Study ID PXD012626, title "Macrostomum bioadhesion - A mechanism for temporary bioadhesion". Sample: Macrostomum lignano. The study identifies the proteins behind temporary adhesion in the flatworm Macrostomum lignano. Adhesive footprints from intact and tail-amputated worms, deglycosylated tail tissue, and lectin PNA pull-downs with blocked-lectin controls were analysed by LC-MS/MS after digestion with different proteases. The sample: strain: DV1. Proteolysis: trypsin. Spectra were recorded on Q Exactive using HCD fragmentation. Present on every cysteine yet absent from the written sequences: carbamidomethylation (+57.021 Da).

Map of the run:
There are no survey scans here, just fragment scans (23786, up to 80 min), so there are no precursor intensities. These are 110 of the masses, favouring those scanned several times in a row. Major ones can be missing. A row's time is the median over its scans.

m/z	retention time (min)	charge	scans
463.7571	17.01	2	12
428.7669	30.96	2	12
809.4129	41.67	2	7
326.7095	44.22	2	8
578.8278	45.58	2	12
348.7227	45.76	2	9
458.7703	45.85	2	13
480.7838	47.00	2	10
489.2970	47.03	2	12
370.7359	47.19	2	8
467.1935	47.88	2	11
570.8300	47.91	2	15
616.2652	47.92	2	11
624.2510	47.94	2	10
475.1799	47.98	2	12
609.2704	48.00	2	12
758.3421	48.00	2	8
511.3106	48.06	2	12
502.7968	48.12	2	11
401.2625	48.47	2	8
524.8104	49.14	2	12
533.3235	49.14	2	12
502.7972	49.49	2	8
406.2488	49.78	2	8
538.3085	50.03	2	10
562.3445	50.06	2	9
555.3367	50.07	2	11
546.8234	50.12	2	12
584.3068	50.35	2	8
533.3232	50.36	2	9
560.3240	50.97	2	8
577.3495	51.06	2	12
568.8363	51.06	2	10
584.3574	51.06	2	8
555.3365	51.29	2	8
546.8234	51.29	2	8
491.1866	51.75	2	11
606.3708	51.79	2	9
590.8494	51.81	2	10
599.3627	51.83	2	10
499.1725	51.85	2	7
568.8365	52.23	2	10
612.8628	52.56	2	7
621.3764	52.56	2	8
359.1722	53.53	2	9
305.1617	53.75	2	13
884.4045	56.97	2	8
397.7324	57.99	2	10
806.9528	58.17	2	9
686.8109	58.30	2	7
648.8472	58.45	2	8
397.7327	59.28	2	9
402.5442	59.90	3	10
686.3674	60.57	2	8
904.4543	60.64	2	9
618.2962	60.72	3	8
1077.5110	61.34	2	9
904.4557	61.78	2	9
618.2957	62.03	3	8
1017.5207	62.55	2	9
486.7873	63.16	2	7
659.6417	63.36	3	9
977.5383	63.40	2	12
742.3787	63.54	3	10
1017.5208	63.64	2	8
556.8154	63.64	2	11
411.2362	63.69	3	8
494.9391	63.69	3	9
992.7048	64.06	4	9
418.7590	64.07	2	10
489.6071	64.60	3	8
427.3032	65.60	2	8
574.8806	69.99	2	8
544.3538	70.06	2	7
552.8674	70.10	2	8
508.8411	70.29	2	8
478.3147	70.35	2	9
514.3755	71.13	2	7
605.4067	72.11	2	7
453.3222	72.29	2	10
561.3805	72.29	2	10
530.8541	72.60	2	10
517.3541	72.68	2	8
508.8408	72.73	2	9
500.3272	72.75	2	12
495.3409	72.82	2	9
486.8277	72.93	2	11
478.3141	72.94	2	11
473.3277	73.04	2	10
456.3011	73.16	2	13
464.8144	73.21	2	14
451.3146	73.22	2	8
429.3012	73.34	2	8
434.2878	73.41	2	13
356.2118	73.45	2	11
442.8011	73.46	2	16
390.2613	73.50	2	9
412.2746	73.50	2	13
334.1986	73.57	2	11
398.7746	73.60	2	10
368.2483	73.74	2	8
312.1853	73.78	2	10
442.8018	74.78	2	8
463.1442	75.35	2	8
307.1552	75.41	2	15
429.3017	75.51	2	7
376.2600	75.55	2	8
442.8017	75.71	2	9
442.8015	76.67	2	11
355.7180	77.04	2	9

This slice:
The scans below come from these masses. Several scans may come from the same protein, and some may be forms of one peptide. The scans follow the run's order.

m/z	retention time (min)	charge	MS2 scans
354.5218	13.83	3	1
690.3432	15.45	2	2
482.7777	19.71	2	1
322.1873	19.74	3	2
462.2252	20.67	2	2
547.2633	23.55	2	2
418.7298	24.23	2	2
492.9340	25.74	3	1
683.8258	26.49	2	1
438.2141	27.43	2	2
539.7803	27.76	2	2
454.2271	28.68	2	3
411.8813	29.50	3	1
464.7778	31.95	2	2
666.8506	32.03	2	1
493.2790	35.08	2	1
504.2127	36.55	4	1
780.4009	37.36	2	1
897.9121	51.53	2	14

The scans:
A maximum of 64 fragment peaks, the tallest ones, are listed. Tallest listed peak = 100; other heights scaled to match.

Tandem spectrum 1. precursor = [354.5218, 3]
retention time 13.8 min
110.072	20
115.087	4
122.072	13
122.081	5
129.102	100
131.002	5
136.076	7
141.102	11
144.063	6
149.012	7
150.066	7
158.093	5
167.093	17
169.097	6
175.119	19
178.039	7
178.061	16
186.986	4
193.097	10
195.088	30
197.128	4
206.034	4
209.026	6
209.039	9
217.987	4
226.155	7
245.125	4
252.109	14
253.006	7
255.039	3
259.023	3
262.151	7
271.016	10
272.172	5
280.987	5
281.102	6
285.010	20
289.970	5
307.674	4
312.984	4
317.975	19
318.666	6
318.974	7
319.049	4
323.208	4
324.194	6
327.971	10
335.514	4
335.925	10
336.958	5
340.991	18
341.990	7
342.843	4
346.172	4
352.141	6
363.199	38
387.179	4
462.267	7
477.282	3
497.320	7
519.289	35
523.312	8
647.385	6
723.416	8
Possible sequences: {"GHGYKGVTSR": "99%"}
From: 60S ribosomal protein L3 (BOX15_Mlig033452g2, A0A267G8I1)
Peaks accounted for:
y3+ 363.199
y5+ 519.289
b2+ 195.088
immonium H 110.072
y1+ 175.119
a2+ 167.093
b3+ 252.109
immonium Y 136.076
y4+ 462.267
y2+ 262.151
y6++ 324.194
y6+ 647.385
y1-NH3+ 158.093
y3-NH3+ 346.172
y9+++ 335.514
y2-NH3+ 245.125

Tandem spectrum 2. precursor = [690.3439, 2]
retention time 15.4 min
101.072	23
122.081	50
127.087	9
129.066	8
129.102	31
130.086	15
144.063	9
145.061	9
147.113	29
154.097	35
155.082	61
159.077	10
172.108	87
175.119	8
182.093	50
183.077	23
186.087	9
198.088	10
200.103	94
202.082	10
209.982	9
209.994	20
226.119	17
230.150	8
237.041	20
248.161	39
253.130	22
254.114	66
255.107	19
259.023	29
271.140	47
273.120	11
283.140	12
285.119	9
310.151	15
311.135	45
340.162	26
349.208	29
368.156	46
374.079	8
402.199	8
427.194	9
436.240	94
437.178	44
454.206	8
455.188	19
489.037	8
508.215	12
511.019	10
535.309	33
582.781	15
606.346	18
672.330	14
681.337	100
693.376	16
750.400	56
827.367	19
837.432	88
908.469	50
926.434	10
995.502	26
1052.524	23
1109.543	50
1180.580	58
Possible sequences: {"QAAGGSASGSAVSTTK": "99%"}
From: Large ribosomal subunit protein eL6 (A0A1I8I3J0)
Peaks accounted for:
precursor-H2O++ 681.337
y4+ 436.240
b2+ 200.103
y9+ 837.432
a2+ 172.108
b3-NH3+ 254.114
y14+ 1180.580
y8+ 750.400
y13+ 1109.543
b2-H2O+ 182.093
y10+ 908.469
b3+ 271.140
b5-NH3+ 368.156
b4-NH3+ 311.135
y2+ 248.161
y5+ 535.309
y1-H2O+ 129.102
y3+ 349.208
y1+ 147.113
y11+ 995.502
b2-NH3+ 183.077
a1+ 101.072
y12+ 1052.524
b3-H2O+ 253.130
b6-NH3+ 455.188
b11-H2O+ 827.367
y6+ 606.346
y7+ 693.376
y1-NH3+ 130.086
b4-H2O+ 310.151
int. AGGS 273.120
b12-H2O+ 926.434
int. GGS 202.082
int. SA 159.077
int. AGG 186.087
int. GS 145.061
int. AG 129.066
y2-H2O+ 230.150
b6-H2O+ 454.206

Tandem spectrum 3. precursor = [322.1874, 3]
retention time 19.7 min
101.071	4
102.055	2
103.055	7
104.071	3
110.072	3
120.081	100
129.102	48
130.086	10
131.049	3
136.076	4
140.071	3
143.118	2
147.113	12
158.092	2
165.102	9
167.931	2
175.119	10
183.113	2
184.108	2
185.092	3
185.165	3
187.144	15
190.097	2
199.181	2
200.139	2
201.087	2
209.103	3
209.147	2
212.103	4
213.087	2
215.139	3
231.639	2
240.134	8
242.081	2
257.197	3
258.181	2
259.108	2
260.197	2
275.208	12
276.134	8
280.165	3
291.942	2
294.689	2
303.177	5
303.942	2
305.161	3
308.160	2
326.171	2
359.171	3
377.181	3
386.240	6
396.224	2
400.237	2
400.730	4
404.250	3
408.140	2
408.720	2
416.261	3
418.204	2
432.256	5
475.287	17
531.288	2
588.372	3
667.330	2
Possible sequences: {"FQTIAEKK": "99%"}
From: 60S ribosomal protein L3 (BOX15_Mlig033452g2, A0A267G8I1)
Peaks accounted for:
immonium F 120.081
y1-H2O+ 129.102
y4+ 475.287
int. TI-CO 187.144
y1+ 147.113
y2+ 275.208
y1-NH3+ 130.086
b2+ 276.134
y3-H2O+ 386.240
immonium Q 101.071
y7-NH3++ 400.730
y5+ 588.372
b3-H2O+ 359.171
y3+ 404.250
b3+ 377.181
y2-H2O+ 257.197
int. TI 215.139
immonium E 102.055
y7-H2O++ 400.237
b2-NH3+ 259.108
int. AE 201.087
y5++ 294.689
y2-NH3+ 258.181

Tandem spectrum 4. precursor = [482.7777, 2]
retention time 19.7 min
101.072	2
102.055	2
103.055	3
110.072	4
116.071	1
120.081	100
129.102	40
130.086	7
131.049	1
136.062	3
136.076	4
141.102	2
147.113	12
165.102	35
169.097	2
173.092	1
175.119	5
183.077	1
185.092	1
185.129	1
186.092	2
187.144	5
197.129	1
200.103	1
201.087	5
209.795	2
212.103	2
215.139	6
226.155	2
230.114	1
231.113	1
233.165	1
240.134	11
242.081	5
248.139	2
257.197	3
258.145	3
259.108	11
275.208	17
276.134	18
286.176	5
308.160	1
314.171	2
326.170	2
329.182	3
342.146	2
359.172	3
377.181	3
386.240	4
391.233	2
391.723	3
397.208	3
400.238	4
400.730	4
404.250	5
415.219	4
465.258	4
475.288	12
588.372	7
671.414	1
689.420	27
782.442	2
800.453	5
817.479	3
The same neutral mass as scan 3, at another charge and at about the same time. Recurring here: scan 3's b2+, b3+, y1+, y2+, y3+, y4+ and y5+.
Possible sequences: {"FQTIAEKK": "99%"}
From: 60S ribosomal protein L3 (BOX15_Mlig033452g2, A0A267G8I1)
Peaks accounted for:
immonium F 120.081
y1-H2O+ 129.102
y6+ 689.420
b2+ 276.134
y2+ 275.208
y4+ 475.288
y1+ 147.113
b2-NH3+ 259.108
int. EK-H2O 240.134
y1-NH3+ 130.086
y5+ 588.372
int. TI 215.139
y7-NH3+ 800.453
int. TI-CO 187.144
y5-NH3++ 286.176
int. AE 201.087
y3+ 404.250
y3-H2O+ 386.240
y7-H2O++ 400.238
y7-NH3++ 400.730
int. TIAE 415.219
y2-H2O+ 257.197
int. EK 258.145
b3+ 377.181
b3-H2O+ 359.172
int. AEK 329.182
y7+ 817.479
immonium Q 101.072
immonium E 102.055
int. QT-H2O 212.103
a2+ 248.139
int. IAE 314.171
int. AE-CO 173.092
y6-H2O+ 671.414
int. IA 185.129
int. QT 230.114
int. TI-H2O 197.129
int. AE-H2O 183.077

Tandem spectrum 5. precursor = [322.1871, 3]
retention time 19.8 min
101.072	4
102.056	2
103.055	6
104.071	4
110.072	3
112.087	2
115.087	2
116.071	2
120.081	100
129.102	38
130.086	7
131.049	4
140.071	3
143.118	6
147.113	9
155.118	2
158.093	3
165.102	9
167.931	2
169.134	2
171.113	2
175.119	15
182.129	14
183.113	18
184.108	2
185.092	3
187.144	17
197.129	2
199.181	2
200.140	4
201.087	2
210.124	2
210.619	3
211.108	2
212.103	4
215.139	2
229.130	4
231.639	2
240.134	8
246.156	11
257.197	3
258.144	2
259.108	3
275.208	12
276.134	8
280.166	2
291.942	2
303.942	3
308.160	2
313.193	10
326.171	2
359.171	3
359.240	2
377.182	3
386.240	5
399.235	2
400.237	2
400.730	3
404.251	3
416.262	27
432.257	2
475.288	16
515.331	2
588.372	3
Same precursor as scan 3 and at about the same time. Recurring here: scan 3's b2+, b3+, y1+, y2+, y3+, y4+ and y5+.
Possible sequences: {"FQTIAEKK": "99%"}
From: 60S ribosomal protein L3 (BOX15_Mlig033452g2, A0A267G8I1)
Peaks accounted for:
immonium F 120.081
y1-H2O+ 129.102
y4+ 475.288
y2+ 275.208
y1+ 147.113
b2+ 276.134
y1-NH3+ 130.086
y3-H2O+ 386.240
immonium Q 101.072
y7-NH3++ 400.730
b3-H2O+ 359.171
y5+ 588.372
b3+ 377.182
y3+ 404.251
y2-H2O+ 257.197
b2-NH3+ 259.108
y7-H2O++ 400.237
immonium E 102.056

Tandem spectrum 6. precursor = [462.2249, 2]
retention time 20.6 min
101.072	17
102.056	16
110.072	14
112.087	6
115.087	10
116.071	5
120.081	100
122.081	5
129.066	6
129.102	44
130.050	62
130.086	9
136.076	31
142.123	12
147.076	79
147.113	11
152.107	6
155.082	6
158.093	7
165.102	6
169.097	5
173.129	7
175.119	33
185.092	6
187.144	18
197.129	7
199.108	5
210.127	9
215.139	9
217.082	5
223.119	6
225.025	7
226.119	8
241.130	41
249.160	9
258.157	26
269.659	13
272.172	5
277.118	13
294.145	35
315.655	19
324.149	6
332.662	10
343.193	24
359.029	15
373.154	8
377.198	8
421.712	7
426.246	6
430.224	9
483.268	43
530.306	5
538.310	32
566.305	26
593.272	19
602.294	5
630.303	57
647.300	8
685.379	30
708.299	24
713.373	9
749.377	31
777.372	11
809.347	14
Possible sequences: {"TRPAGM[Oxidation]FQ": "99%"}
From: Glutathione transferase (BOX15_Mlig024113g1, A0A267ELD5)
Peaks accounted for:
immonium F 120.081
y1+ 147.076
y1-NH3+ 130.050
b6+ 630.303
b5+ 483.268
b2-NH3+ 241.130
y2+ 294.145
a7+ 749.377
b6-CH4SO+ 566.305
b2+ 258.157
b6++ 315.655
immonium Q 101.072
y2-NH3+ 277.118
b7+ 777.372
b7-CH4SO+ 713.373
precursor-CH4SO++ 430.224
int. PAG 226.119
int. PAGM[Oxidation] 373.154
immonium R-NH3 112.087
b4+ 426.246
y1-H2O+ 129.066
y6-CH4SO+ 602.294
int. PA 169.097

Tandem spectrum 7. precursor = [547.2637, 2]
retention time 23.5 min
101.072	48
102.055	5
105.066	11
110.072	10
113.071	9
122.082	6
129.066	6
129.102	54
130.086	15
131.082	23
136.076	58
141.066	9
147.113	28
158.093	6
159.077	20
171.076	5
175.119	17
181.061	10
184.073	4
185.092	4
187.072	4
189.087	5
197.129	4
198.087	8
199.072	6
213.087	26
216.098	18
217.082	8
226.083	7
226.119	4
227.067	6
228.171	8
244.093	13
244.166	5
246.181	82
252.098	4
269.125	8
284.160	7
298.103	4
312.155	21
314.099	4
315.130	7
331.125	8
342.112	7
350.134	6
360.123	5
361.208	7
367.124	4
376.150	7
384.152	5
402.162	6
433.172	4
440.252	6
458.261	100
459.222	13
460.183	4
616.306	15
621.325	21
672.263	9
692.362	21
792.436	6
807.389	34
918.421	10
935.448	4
Possible sequences: {"ASQDAYPDVK": "99%"}
From: Glutathione transferase (BOX15_Mlig024113g1, A0A267ELD5)
Peaks accounted for:
y4+ 458.261
y2+ 246.181
immonium Y 136.076
y1-H2O+ 129.102
immonium Q 101.072
y7+ 807.389
y1+ 147.113
int. PD 213.087
a2+ 131.082
y5+ 621.325
int. PDV 312.155
y6+ 692.362
b2+ 159.077
int. SQ 216.098
y1-NH3+ 130.086
y8-H2O++ 459.222
int. QD 244.093
y8-NH3+ 918.421
b2-H2O+ 141.066
int. SQD 331.125
b3-H2O+ 269.125
y2-H2O+ 228.171
int. SQ-H2O 198.087
int. YPD 376.150
y3+ 361.208
int. QDA 315.130
int. DAY 350.134
y4-H2O+ 440.252
b4+ 402.162
b4-H2O+ 384.152
y8+ 935.448
int. PD-CO 185.092
int. DA 187.072

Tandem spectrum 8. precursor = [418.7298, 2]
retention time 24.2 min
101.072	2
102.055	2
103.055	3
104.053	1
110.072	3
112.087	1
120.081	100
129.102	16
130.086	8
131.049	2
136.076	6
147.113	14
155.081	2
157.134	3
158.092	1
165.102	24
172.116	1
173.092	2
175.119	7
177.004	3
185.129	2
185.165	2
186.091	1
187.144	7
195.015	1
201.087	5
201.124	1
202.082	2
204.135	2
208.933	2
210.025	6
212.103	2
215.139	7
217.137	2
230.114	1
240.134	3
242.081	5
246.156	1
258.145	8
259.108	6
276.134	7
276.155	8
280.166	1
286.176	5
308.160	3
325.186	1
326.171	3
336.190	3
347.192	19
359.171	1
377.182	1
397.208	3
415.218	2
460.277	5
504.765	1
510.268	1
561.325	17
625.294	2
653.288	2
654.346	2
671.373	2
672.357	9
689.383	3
Relative to scan 5, the neutral mass is about 128.09 Da lighter. The peaks in common include scan 5's b2+, b3+ and y1+. Shifted by that mass: scan 5's y3+ to 276.155 (y2+ here), y4+ to 347.192 (y3+ here), y5+ to 460.277 (y4+ here).
Possible sequences: {"FQTIAEK": "99%"}
From: 60S ribosomal protein L3 (BOX15_Mlig033452g2, A0A267G8I1)
Peaks accounted for:
immonium F 120.081
y3+ 347.192
y5+ 561.325
y1-H2O+ 129.102
y1+ 147.113
y6-NH3+ 672.357
y2-H2O+ 258.145
y1-NH3+ 130.086
y2+ 276.155
int. TI-CO 187.144
b2+ 276.134
int. TI 215.139
b2-NH3+ 259.108
int. AE 201.087
int. TIA 286.176
y4+ 460.277
y6+ 689.383
int. IA-CO 157.134
y6-H2O++ 336.190
immonium E 102.055
int. AE-CO 173.092
y6-H2O+ 671.373
int. QT-H2O 212.103
int. IA 185.129
immonium Q 101.072
int. TIAE 415.218
b3+ 377.182
int. QT 230.114
b3-H2O+ 359.171

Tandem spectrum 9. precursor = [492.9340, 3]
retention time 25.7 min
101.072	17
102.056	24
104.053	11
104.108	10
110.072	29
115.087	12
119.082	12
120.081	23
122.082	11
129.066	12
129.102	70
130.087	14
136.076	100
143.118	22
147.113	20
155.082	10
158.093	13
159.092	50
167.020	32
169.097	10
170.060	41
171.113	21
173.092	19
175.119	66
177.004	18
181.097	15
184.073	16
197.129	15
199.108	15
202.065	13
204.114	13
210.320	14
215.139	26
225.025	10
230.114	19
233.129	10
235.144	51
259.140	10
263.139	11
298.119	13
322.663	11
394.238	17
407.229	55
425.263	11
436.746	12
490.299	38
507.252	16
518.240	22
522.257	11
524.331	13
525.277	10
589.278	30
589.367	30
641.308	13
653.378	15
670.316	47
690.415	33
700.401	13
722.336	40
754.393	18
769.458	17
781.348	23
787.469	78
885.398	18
Possible sequences: {"KM[Oxidation]GANATPTVTLTR": "99%"}
From: Uncharacterized protein (BOX15_Mlig028927g1, A0A267FP66)
Peaks accounted for:
y7+ 787.469
y1+ 175.119
y4+ 490.299
y6+ 690.415
b6+ 589.278
y5+ 589.367
b5+ 518.240
y7++ 394.238
y7-H2O+ 769.458
y1-NH3+ 158.093
immonium M 104.053
b6-CH4SO+ 525.277
y2-NH3+ 259.140

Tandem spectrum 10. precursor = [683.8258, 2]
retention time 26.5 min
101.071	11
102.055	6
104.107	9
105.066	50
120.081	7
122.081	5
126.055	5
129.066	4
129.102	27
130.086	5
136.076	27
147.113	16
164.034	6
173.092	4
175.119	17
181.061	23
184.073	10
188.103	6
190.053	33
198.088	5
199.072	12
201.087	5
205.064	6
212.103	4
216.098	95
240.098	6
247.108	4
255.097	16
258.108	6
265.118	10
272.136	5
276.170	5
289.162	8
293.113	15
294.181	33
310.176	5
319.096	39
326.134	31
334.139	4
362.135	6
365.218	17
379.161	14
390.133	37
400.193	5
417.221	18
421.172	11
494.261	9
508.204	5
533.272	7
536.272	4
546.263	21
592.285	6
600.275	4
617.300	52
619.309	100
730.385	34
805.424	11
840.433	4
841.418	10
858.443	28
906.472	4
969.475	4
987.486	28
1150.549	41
Possible sequences: {"M[Oxidation]GANATPTVTMTR": "60%"}
From: a variant or close relative of Uncharacterized protein (BOX15_Mlig028927g1, A0A267FP66), if the peptide is right
Peaks accounted for:
y1+ 175.119
y7+ 805.424
b2+ 205.064
y2+ 276.170
y8+ 906.472
b3-CH4SO+ 212.103

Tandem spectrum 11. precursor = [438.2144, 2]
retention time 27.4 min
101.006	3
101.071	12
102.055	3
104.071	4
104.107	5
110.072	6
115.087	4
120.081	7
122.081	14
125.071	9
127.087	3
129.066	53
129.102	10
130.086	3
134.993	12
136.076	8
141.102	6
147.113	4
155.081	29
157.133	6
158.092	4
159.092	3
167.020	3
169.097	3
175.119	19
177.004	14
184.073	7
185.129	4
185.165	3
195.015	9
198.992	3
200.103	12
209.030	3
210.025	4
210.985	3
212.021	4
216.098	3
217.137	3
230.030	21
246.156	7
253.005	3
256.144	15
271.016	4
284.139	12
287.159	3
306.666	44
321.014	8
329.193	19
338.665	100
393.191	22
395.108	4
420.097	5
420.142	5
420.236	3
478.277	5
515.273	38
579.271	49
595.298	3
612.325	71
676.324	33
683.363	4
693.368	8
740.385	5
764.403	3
Possible sequences: {"AGAPWM[Oxidation]AR": "99%"}
From: Uncharacterized protein (BOX15_Mlig028927g1, A0A267FP66)
Peaks accounted for:
y5++ 338.665
y5-CH4SO+ 612.325
b2+ 129.066
y4+ 579.271
y5-CH4SO++ 306.666
y4-CH4SO+ 515.273
y5+ 676.324
y3+ 393.191
y3-CH4SO+ 329.193
y1+ 175.119
a2+ 101.071
b3+ 200.103
y2+ 246.156
y7-CH4SO+ 740.385
y6-CH4SO+ 683.363
y1-NH3+ 158.092
immonium W 159.092

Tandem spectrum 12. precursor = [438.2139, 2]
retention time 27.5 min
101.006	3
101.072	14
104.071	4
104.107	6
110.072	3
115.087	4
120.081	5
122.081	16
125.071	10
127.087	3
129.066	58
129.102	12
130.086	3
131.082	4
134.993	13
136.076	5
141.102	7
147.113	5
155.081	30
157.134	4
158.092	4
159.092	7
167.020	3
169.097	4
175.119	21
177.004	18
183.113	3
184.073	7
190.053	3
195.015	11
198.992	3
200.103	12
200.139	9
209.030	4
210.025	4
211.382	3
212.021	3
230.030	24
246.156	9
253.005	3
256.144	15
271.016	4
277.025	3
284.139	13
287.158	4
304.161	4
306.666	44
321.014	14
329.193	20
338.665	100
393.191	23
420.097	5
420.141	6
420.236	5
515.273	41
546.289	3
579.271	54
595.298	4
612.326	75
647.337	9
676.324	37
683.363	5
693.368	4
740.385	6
Same precursor as scan 11 and at about the same time. Recurring here: that scan's b2+, b3+, y1+, y2+, y3+, y4+, y5+ and y5++.
Possible sequences: {"AGAPWM[Oxidation]AR": "99%"}
From: Uncharacterized protein (BOX15_Mlig028927g1, A0A267FP66)
Peaks accounted for:
y5++ 338.665
y5-CH4SO+ 612.326
b2+ 129.066
y4+ 579.271
y5-CH4SO++ 306.666
y4-CH4SO+ 515.273
y5+ 676.324
y3+ 393.191
y1+ 175.119
y3-CH4SO+ 329.193
a2+ 101.072
b3+ 200.103
y2+ 246.156
immonium W 159.092
y7-CH4SO+ 740.385
y6-CH4SO+ 683.363
y1-NH3+ 158.092

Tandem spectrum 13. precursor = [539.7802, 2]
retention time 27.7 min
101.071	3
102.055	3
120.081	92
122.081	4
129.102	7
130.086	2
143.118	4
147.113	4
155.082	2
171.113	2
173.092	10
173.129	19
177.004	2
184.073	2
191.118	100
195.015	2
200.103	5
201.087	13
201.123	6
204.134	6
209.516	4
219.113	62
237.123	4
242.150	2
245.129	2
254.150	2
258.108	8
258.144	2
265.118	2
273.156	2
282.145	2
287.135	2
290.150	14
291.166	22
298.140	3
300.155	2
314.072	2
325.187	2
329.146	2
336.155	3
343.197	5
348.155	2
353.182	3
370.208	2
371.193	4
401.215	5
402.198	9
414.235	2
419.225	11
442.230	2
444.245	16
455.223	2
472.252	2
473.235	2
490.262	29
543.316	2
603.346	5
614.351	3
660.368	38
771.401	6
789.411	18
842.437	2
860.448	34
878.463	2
Possible sequences: {"AFAEGIAQSGK": "99%"}
From: Glutathione transferase (BOX15_Mlig024113g1, A0A267ELD5)
Peaks accounted for:
a2+ 191.118
immonium F 120.081
b2+ 219.113
y7+ 660.368
y9+ 860.448
y5+ 490.262
y3+ 291.166
y8+ 789.411
b3+ 290.150
int. AE 201.087
y4+ 419.225
int. AE-CO 173.092
y4-NH3+ 402.198
int. AEG 258.108
y1-H2O+ 129.102
y8-H2O+ 771.401
y2+ 204.134
y4-H2O+ 401.215
int. AQ 200.103
y6+ 603.346
y5-NH3++ 237.123
int. AEGI 371.193
y1+ 147.113
int. GI-CO 143.118
immonium E 102.055
immonium Q 101.071
int. GIA 242.150
int. GI 171.113
int. FAE 348.155
int. EGI-H2O 282.145
y1-NH3+ 130.086
y9-H2O+ 842.437
y3-H2O+ 273.156
y5-NH3+ 473.235
int. AQS 287.135
int. EGI 300.155
y5-H2O+ 472.252
int. GIAQ 370.208

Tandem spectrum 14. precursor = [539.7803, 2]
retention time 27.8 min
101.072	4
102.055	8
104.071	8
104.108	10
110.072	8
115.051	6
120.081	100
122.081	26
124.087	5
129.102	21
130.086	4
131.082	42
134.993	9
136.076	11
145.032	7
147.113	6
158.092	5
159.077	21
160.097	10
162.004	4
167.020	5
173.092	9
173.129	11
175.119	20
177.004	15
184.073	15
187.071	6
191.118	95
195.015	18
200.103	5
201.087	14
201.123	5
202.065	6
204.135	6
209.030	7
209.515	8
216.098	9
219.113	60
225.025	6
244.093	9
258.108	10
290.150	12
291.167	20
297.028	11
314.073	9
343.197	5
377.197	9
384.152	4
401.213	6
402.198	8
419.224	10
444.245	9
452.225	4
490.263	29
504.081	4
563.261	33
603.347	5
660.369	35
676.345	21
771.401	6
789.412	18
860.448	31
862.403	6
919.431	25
The same precursor as scan 13 and at about the same time. The peaks in common include that scan's y2+, y3+, y4+, y5+, y6+, y7+, y8+ and y9+.
Possible sequences: {"AFAEGIAQSGK": "99%"}
From: Glutathione transferase (BOX15_Mlig024113g1, A0A267ELD5)
Peaks accounted for:
immonium F 120.081
a2+ 191.118
b2+ 219.113
y7+ 660.369
y9+ 860.448
y5+ 490.263
int. EG-CO 159.077
y1-H2O+ 129.102
y3+ 291.167
y8+ 789.412
int. AE 201.087
b3+ 290.150
int. AEG 258.108
y4+ 419.224
int. AE-CO 173.092
int. QS 216.098
immonium E 102.055
y4-NH3+ 402.198
y1+ 147.113
y2+ 204.135
int. EG 187.071
y8-H2O+ 771.401
y4-H2O+ 401.213
y6+ 603.347
int. AQ 200.103
immonium Q 101.072
y1-NH3+ 130.086

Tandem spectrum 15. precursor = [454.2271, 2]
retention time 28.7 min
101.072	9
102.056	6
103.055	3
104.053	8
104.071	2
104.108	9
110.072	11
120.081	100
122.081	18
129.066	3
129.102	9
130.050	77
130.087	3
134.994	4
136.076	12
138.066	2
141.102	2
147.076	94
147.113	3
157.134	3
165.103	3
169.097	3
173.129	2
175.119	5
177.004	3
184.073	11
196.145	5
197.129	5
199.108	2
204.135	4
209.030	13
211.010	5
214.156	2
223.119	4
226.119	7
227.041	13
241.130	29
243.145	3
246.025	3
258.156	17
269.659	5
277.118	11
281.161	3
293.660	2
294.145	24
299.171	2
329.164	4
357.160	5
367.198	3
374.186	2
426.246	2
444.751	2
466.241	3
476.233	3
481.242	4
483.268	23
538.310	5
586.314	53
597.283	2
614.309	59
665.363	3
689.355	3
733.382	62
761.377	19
Relative to scan 6, this peptide measures about 16.00 Da lighter. Shared peaks include that scan's b2+, b4+, b5+, y1+ and y2+. Moved by the same mass: scan 6's b6+ to 614.309, b7+ to 761.377.
Possible sequences: {"TRPAGMFQ": "98%"}
From: Glutathione transferase (BOX15_Mlig024113g1, A0A267ELD5)
Peaks accounted for:
immonium F 120.081
y1+ 147.076
y1-NH3+ 130.050
a7+ 733.382
b6+ 614.309
a6+ 586.314
b2-NH3+ 241.130
y2+ 294.145
b5+ 483.268
b7+ 761.377
b2+ 258.156
y2-NH3+ 277.118
immonium Q 101.072
immonium M 104.053
int. PAG 226.119
int. PAGM 357.160
y1-H2O+ 129.066
b5-NH3+ 466.241
int. PA 169.097
b4+ 426.246
b6-NH3+ 597.283
int. PA-CO 141.102

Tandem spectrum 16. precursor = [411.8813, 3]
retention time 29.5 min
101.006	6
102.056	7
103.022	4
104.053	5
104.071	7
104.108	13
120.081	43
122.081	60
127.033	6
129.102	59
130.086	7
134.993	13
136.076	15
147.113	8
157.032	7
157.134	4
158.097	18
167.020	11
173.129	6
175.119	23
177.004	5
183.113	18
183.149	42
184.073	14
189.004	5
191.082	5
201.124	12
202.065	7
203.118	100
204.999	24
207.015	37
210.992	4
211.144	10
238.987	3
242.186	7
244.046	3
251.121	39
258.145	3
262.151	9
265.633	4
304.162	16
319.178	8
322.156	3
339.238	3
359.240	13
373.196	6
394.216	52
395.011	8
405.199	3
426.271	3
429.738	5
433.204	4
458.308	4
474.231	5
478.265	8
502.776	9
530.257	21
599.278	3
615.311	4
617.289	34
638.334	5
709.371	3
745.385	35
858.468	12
Possible sequences: {"FMPLKSPEER": "99%"}
From: Glutathione transferase (BOX15_Mlig024113g1, A0A267ELD5)
Peaks accounted for:
immonium F 120.081
a2+ 251.121
y6+ 745.385
y5+ 617.289
y1+ 175.119
y4+ 530.257
y2+ 304.162
y7+ 858.468
y8++ 478.265
y8+++ 319.178
immonium E 102.056
y6++ 373.196
immonium M 104.053
y7++ 429.738
y4++ 265.633
y3+ 433.204
int. PLKS 426.271
y5-H2O+ 599.278
int. PLK 339.238

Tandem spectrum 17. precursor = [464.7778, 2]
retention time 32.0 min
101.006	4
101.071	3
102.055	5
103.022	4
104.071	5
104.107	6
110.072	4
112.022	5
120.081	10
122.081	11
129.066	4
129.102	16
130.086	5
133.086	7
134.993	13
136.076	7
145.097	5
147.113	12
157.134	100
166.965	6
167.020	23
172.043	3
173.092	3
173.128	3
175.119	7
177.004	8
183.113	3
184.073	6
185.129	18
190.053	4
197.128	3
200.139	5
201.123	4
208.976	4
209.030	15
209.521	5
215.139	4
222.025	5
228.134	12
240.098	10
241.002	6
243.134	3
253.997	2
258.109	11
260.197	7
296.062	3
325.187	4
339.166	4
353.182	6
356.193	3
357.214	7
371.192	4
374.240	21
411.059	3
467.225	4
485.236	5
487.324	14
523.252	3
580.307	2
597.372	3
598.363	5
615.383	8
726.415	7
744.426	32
Possible sequences: {"AIEQINLK": "99%"}
From: 60S ribosomal protein L3 (BOX15_Mlig033452g2, A0A267G8I1)
Peaks accounted for:
a2+ 157.134
y6+ 744.426
y3+ 374.240
b2+ 185.129
y1-H2O+ 129.102
y4+ 487.324
y1+ 147.113
int. IN 228.134
int. EQ 258.109
int. EQ-H2O 240.098
y5+ 615.383
y6-H2O+ 726.415
y2+ 260.197
y3-NH3+ 357.214
int. IEQ-H2O 353.182
y1-NH3+ 130.086
int. EQIN 485.236
int. IN-CO 200.139
immonium E 102.055
int. IE-CO 215.139
int. IEQ 371.192
immonium Q 101.071
int. IE 243.134
int. QIN 356.193

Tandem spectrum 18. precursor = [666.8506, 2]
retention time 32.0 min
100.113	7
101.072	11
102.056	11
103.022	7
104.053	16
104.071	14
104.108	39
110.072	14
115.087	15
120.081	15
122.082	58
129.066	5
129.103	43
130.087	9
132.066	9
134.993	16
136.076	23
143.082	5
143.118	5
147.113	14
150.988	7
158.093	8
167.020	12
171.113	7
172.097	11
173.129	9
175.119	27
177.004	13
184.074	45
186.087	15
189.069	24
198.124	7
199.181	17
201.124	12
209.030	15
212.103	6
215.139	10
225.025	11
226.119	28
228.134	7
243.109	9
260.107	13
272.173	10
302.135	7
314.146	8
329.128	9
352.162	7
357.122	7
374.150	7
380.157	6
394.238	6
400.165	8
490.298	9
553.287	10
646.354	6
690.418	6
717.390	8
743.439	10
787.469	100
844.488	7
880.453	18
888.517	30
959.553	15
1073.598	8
Compared with scan 9, the neutral mass is about 144.09 Da lighter. The peaks in common include that scan's y1+, y4+, y6+, y7+ and y7++. Shifted by that mass: that scan's b5+ to 374.150 (b4+ here).
Possible sequences: {"MGANATPTVTLTR": "99%"}
From: Uncharacterized protein (BOX15_Mlig028927g1, A0A267FP66)
Peaks accounted for:
y7+ 787.469
y8+ 888.517
y1+ 175.119
b2+ 189.069
immonium M 104.053
y9+ 959.553
b3+ 260.107
int. GAN 243.109
y4+ 490.298
y1-NH3+ 158.093
int. GANA 314.146
y10+ 1073.598
b4-NH3+ 357.122
b4+ 374.150
y6+ 690.418
y7++ 394.238

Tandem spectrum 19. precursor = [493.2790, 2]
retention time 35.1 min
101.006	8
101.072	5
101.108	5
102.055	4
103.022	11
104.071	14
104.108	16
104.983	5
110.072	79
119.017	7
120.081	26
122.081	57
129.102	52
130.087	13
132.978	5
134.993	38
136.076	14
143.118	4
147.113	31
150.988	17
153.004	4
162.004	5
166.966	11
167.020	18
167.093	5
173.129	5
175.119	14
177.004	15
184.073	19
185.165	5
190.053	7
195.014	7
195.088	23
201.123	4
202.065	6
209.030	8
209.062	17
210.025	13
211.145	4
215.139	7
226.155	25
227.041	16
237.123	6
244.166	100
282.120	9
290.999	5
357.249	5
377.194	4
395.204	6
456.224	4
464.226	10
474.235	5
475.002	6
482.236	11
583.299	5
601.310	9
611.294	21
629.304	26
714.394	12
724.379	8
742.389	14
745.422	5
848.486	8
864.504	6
Possible sequences: {"HGSLSFLPK": "99%"}
From: 60S ribosomal protein L3 (BOX15_Mlig033452g2, A0A267G8I1)
Peaks accounted for:
y2+ 244.166
immonium H 110.072
y1-H2O+ 129.102
y1+ 147.113
b6+ 629.304
immonium F 120.081
y2-H2O+ 226.155
b2+ 195.088
b6-H2O+ 611.294
b7+ 742.389
y1-NH3+ 130.087
a7+ 714.394
b5+ 482.236
b5-H2O+ 464.226
a6+ 601.310
b3+ 282.120
b7-H2O+ 724.379
y8+ 848.486
b4+ 395.204
immonium K 101.108
a2+ 167.093
y3+ 357.249
int. SL-CO 173.129
int. SL 201.123
b4-H2O+ 377.194
int. LP 211.145

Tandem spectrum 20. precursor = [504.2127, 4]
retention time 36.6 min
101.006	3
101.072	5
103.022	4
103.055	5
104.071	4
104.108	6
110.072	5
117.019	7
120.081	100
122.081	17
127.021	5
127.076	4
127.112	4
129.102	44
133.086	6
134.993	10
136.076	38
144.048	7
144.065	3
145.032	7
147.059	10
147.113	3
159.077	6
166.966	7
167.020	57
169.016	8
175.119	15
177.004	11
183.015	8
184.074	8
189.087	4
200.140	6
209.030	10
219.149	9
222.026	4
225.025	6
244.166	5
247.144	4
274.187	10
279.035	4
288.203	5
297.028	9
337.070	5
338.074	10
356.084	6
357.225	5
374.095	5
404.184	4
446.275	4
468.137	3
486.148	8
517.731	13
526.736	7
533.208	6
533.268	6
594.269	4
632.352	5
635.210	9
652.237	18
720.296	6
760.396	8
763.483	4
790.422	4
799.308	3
Possible sequences: no confident match

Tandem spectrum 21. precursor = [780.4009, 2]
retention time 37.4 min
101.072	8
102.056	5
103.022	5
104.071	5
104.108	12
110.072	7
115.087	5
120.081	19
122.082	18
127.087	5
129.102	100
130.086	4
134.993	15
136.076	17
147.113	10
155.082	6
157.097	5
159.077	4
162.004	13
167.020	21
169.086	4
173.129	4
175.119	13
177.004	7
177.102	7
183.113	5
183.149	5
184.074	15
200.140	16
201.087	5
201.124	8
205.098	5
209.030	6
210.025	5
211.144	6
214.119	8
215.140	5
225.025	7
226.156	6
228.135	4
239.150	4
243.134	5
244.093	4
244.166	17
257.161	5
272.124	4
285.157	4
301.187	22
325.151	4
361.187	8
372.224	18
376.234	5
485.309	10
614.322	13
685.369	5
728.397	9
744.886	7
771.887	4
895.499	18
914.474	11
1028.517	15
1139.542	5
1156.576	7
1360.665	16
Possible sequences: {"AKGFQNWNELAGPK": "99%"}
From: Glutathione transferase (BOX15_Mlig024113g1, A0A267ELD5)
Peaks accounted for:
y1-H2O+ 129.102
y3+ 301.187
immonium F 120.081
y4+ 372.224
y2+ 244.166
y12+ 1360.665
b2+ 200.140
y9+ 1028.517
y8+ 914.474
y1+ 147.113
y5+ 485.309
y7+ 728.397
immonium Q 101.072
y10+ 1156.576
y13++ 744.886
y2-H2O+ 226.156
y10-NH3+ 1139.542
immonium E 102.056
b2-NH3+ 183.113
b3+ 257.161
y1-NH3+ 130.086
precursor-NH3++ 771.887
b3-H2O+ 239.150

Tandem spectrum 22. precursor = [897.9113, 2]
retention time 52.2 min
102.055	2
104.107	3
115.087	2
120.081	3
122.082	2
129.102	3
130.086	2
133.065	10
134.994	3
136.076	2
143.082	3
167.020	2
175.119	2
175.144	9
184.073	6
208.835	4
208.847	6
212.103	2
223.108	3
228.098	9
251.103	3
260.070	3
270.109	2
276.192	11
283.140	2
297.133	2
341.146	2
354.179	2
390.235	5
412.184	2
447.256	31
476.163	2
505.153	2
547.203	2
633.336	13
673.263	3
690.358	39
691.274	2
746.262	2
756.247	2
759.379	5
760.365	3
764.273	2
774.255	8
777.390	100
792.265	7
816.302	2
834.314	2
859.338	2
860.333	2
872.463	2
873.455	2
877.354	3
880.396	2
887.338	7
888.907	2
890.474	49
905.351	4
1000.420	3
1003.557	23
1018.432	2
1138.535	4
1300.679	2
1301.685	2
Possible sequences: no confident match

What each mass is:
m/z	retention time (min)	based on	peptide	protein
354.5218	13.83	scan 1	GHGYKGVTSR	60S ribosomal protein L3 (A0A267G8I1)
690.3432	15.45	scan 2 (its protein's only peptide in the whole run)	QAAGGSASGSAVSTTK	Large ribosomal subunit protein eL6 (A0A1I8I3J0) (rests on one peptide)
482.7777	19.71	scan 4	FQTIAEKK	60S ribosomal protein L3 (A0A267G8I1)
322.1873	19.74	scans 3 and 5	FQTIAEKK	60S ribosomal protein L3 (A0A267G8I1)
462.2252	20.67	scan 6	TRPAGM[Oxidation]FQ	Glutathione transferase (A0A267ELD5)
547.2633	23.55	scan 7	ASQDAYPDVK	Glutathione transferase (A0A267ELD5)
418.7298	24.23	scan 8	FQTIAEK	60S ribosomal protein L3 (A0A267G8I1)
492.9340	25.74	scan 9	KM[Oxidation]GANATPTVTLTR	Uncharacterized protein (A0A267FP66)
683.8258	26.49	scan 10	M[Oxidation]GANATPTVTMTR (uncertain)	a variant or close relative of Uncharacterized protein (A0A267FP66), if the peptide is right
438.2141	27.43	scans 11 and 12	AGAPWM[Oxidation]AR	Uncharacterized protein (A0A267FP66)
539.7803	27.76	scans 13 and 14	AFAEGIAQSGK	Glutathione transferase (A0A267ELD5)
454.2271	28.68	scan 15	TRPAGMFQ	Glutathione transferase (A0A267ELD5)
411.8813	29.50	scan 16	FMPLKSPEER	Glutathione transferase (A0A267ELD5)
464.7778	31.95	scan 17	AIEQINLK	60S ribosomal protein L3 (A0A267G8I1)
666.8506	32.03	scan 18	MGANATPTVTLTR	Uncharacterized protein (A0A267FP66)
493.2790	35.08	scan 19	HGSLSFLPK	60S ribosomal protein L3 (A0A267G8I1)
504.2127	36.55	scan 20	unlabelled	-
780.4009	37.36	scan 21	AKGFQNWNELAGPK	Glutathione transferase (A0A267ELD5)
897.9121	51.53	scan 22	unlabelled	-

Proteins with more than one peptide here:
- Scans 1, 3, 4, 5, 8, 17 and 19: 5 peptides of 60S ribosomal protein L3 (BOX15_Mlig033452g2, A0A267G8I1). These scans cover residues 10-18, 224-233, 357-364 and 377-384 of its 396 residues.
- Scans 6, 7, 13, 14, 15, 16 and 21: 5 peptides of Glutathione transferase (BOX15_Mlig024113g1, A0A267ELD5). These scans cover residues 177-200, 244-264 and 271-278 of its 279 residues.
- Scans 9, 11, 12 and 18: 3 peptides of Uncharacterized protein (BOX15_Mlig028927g1, A0A267FP66). These scans cover residues 26-47 of its 144 residues. Scan 10 may belong here too.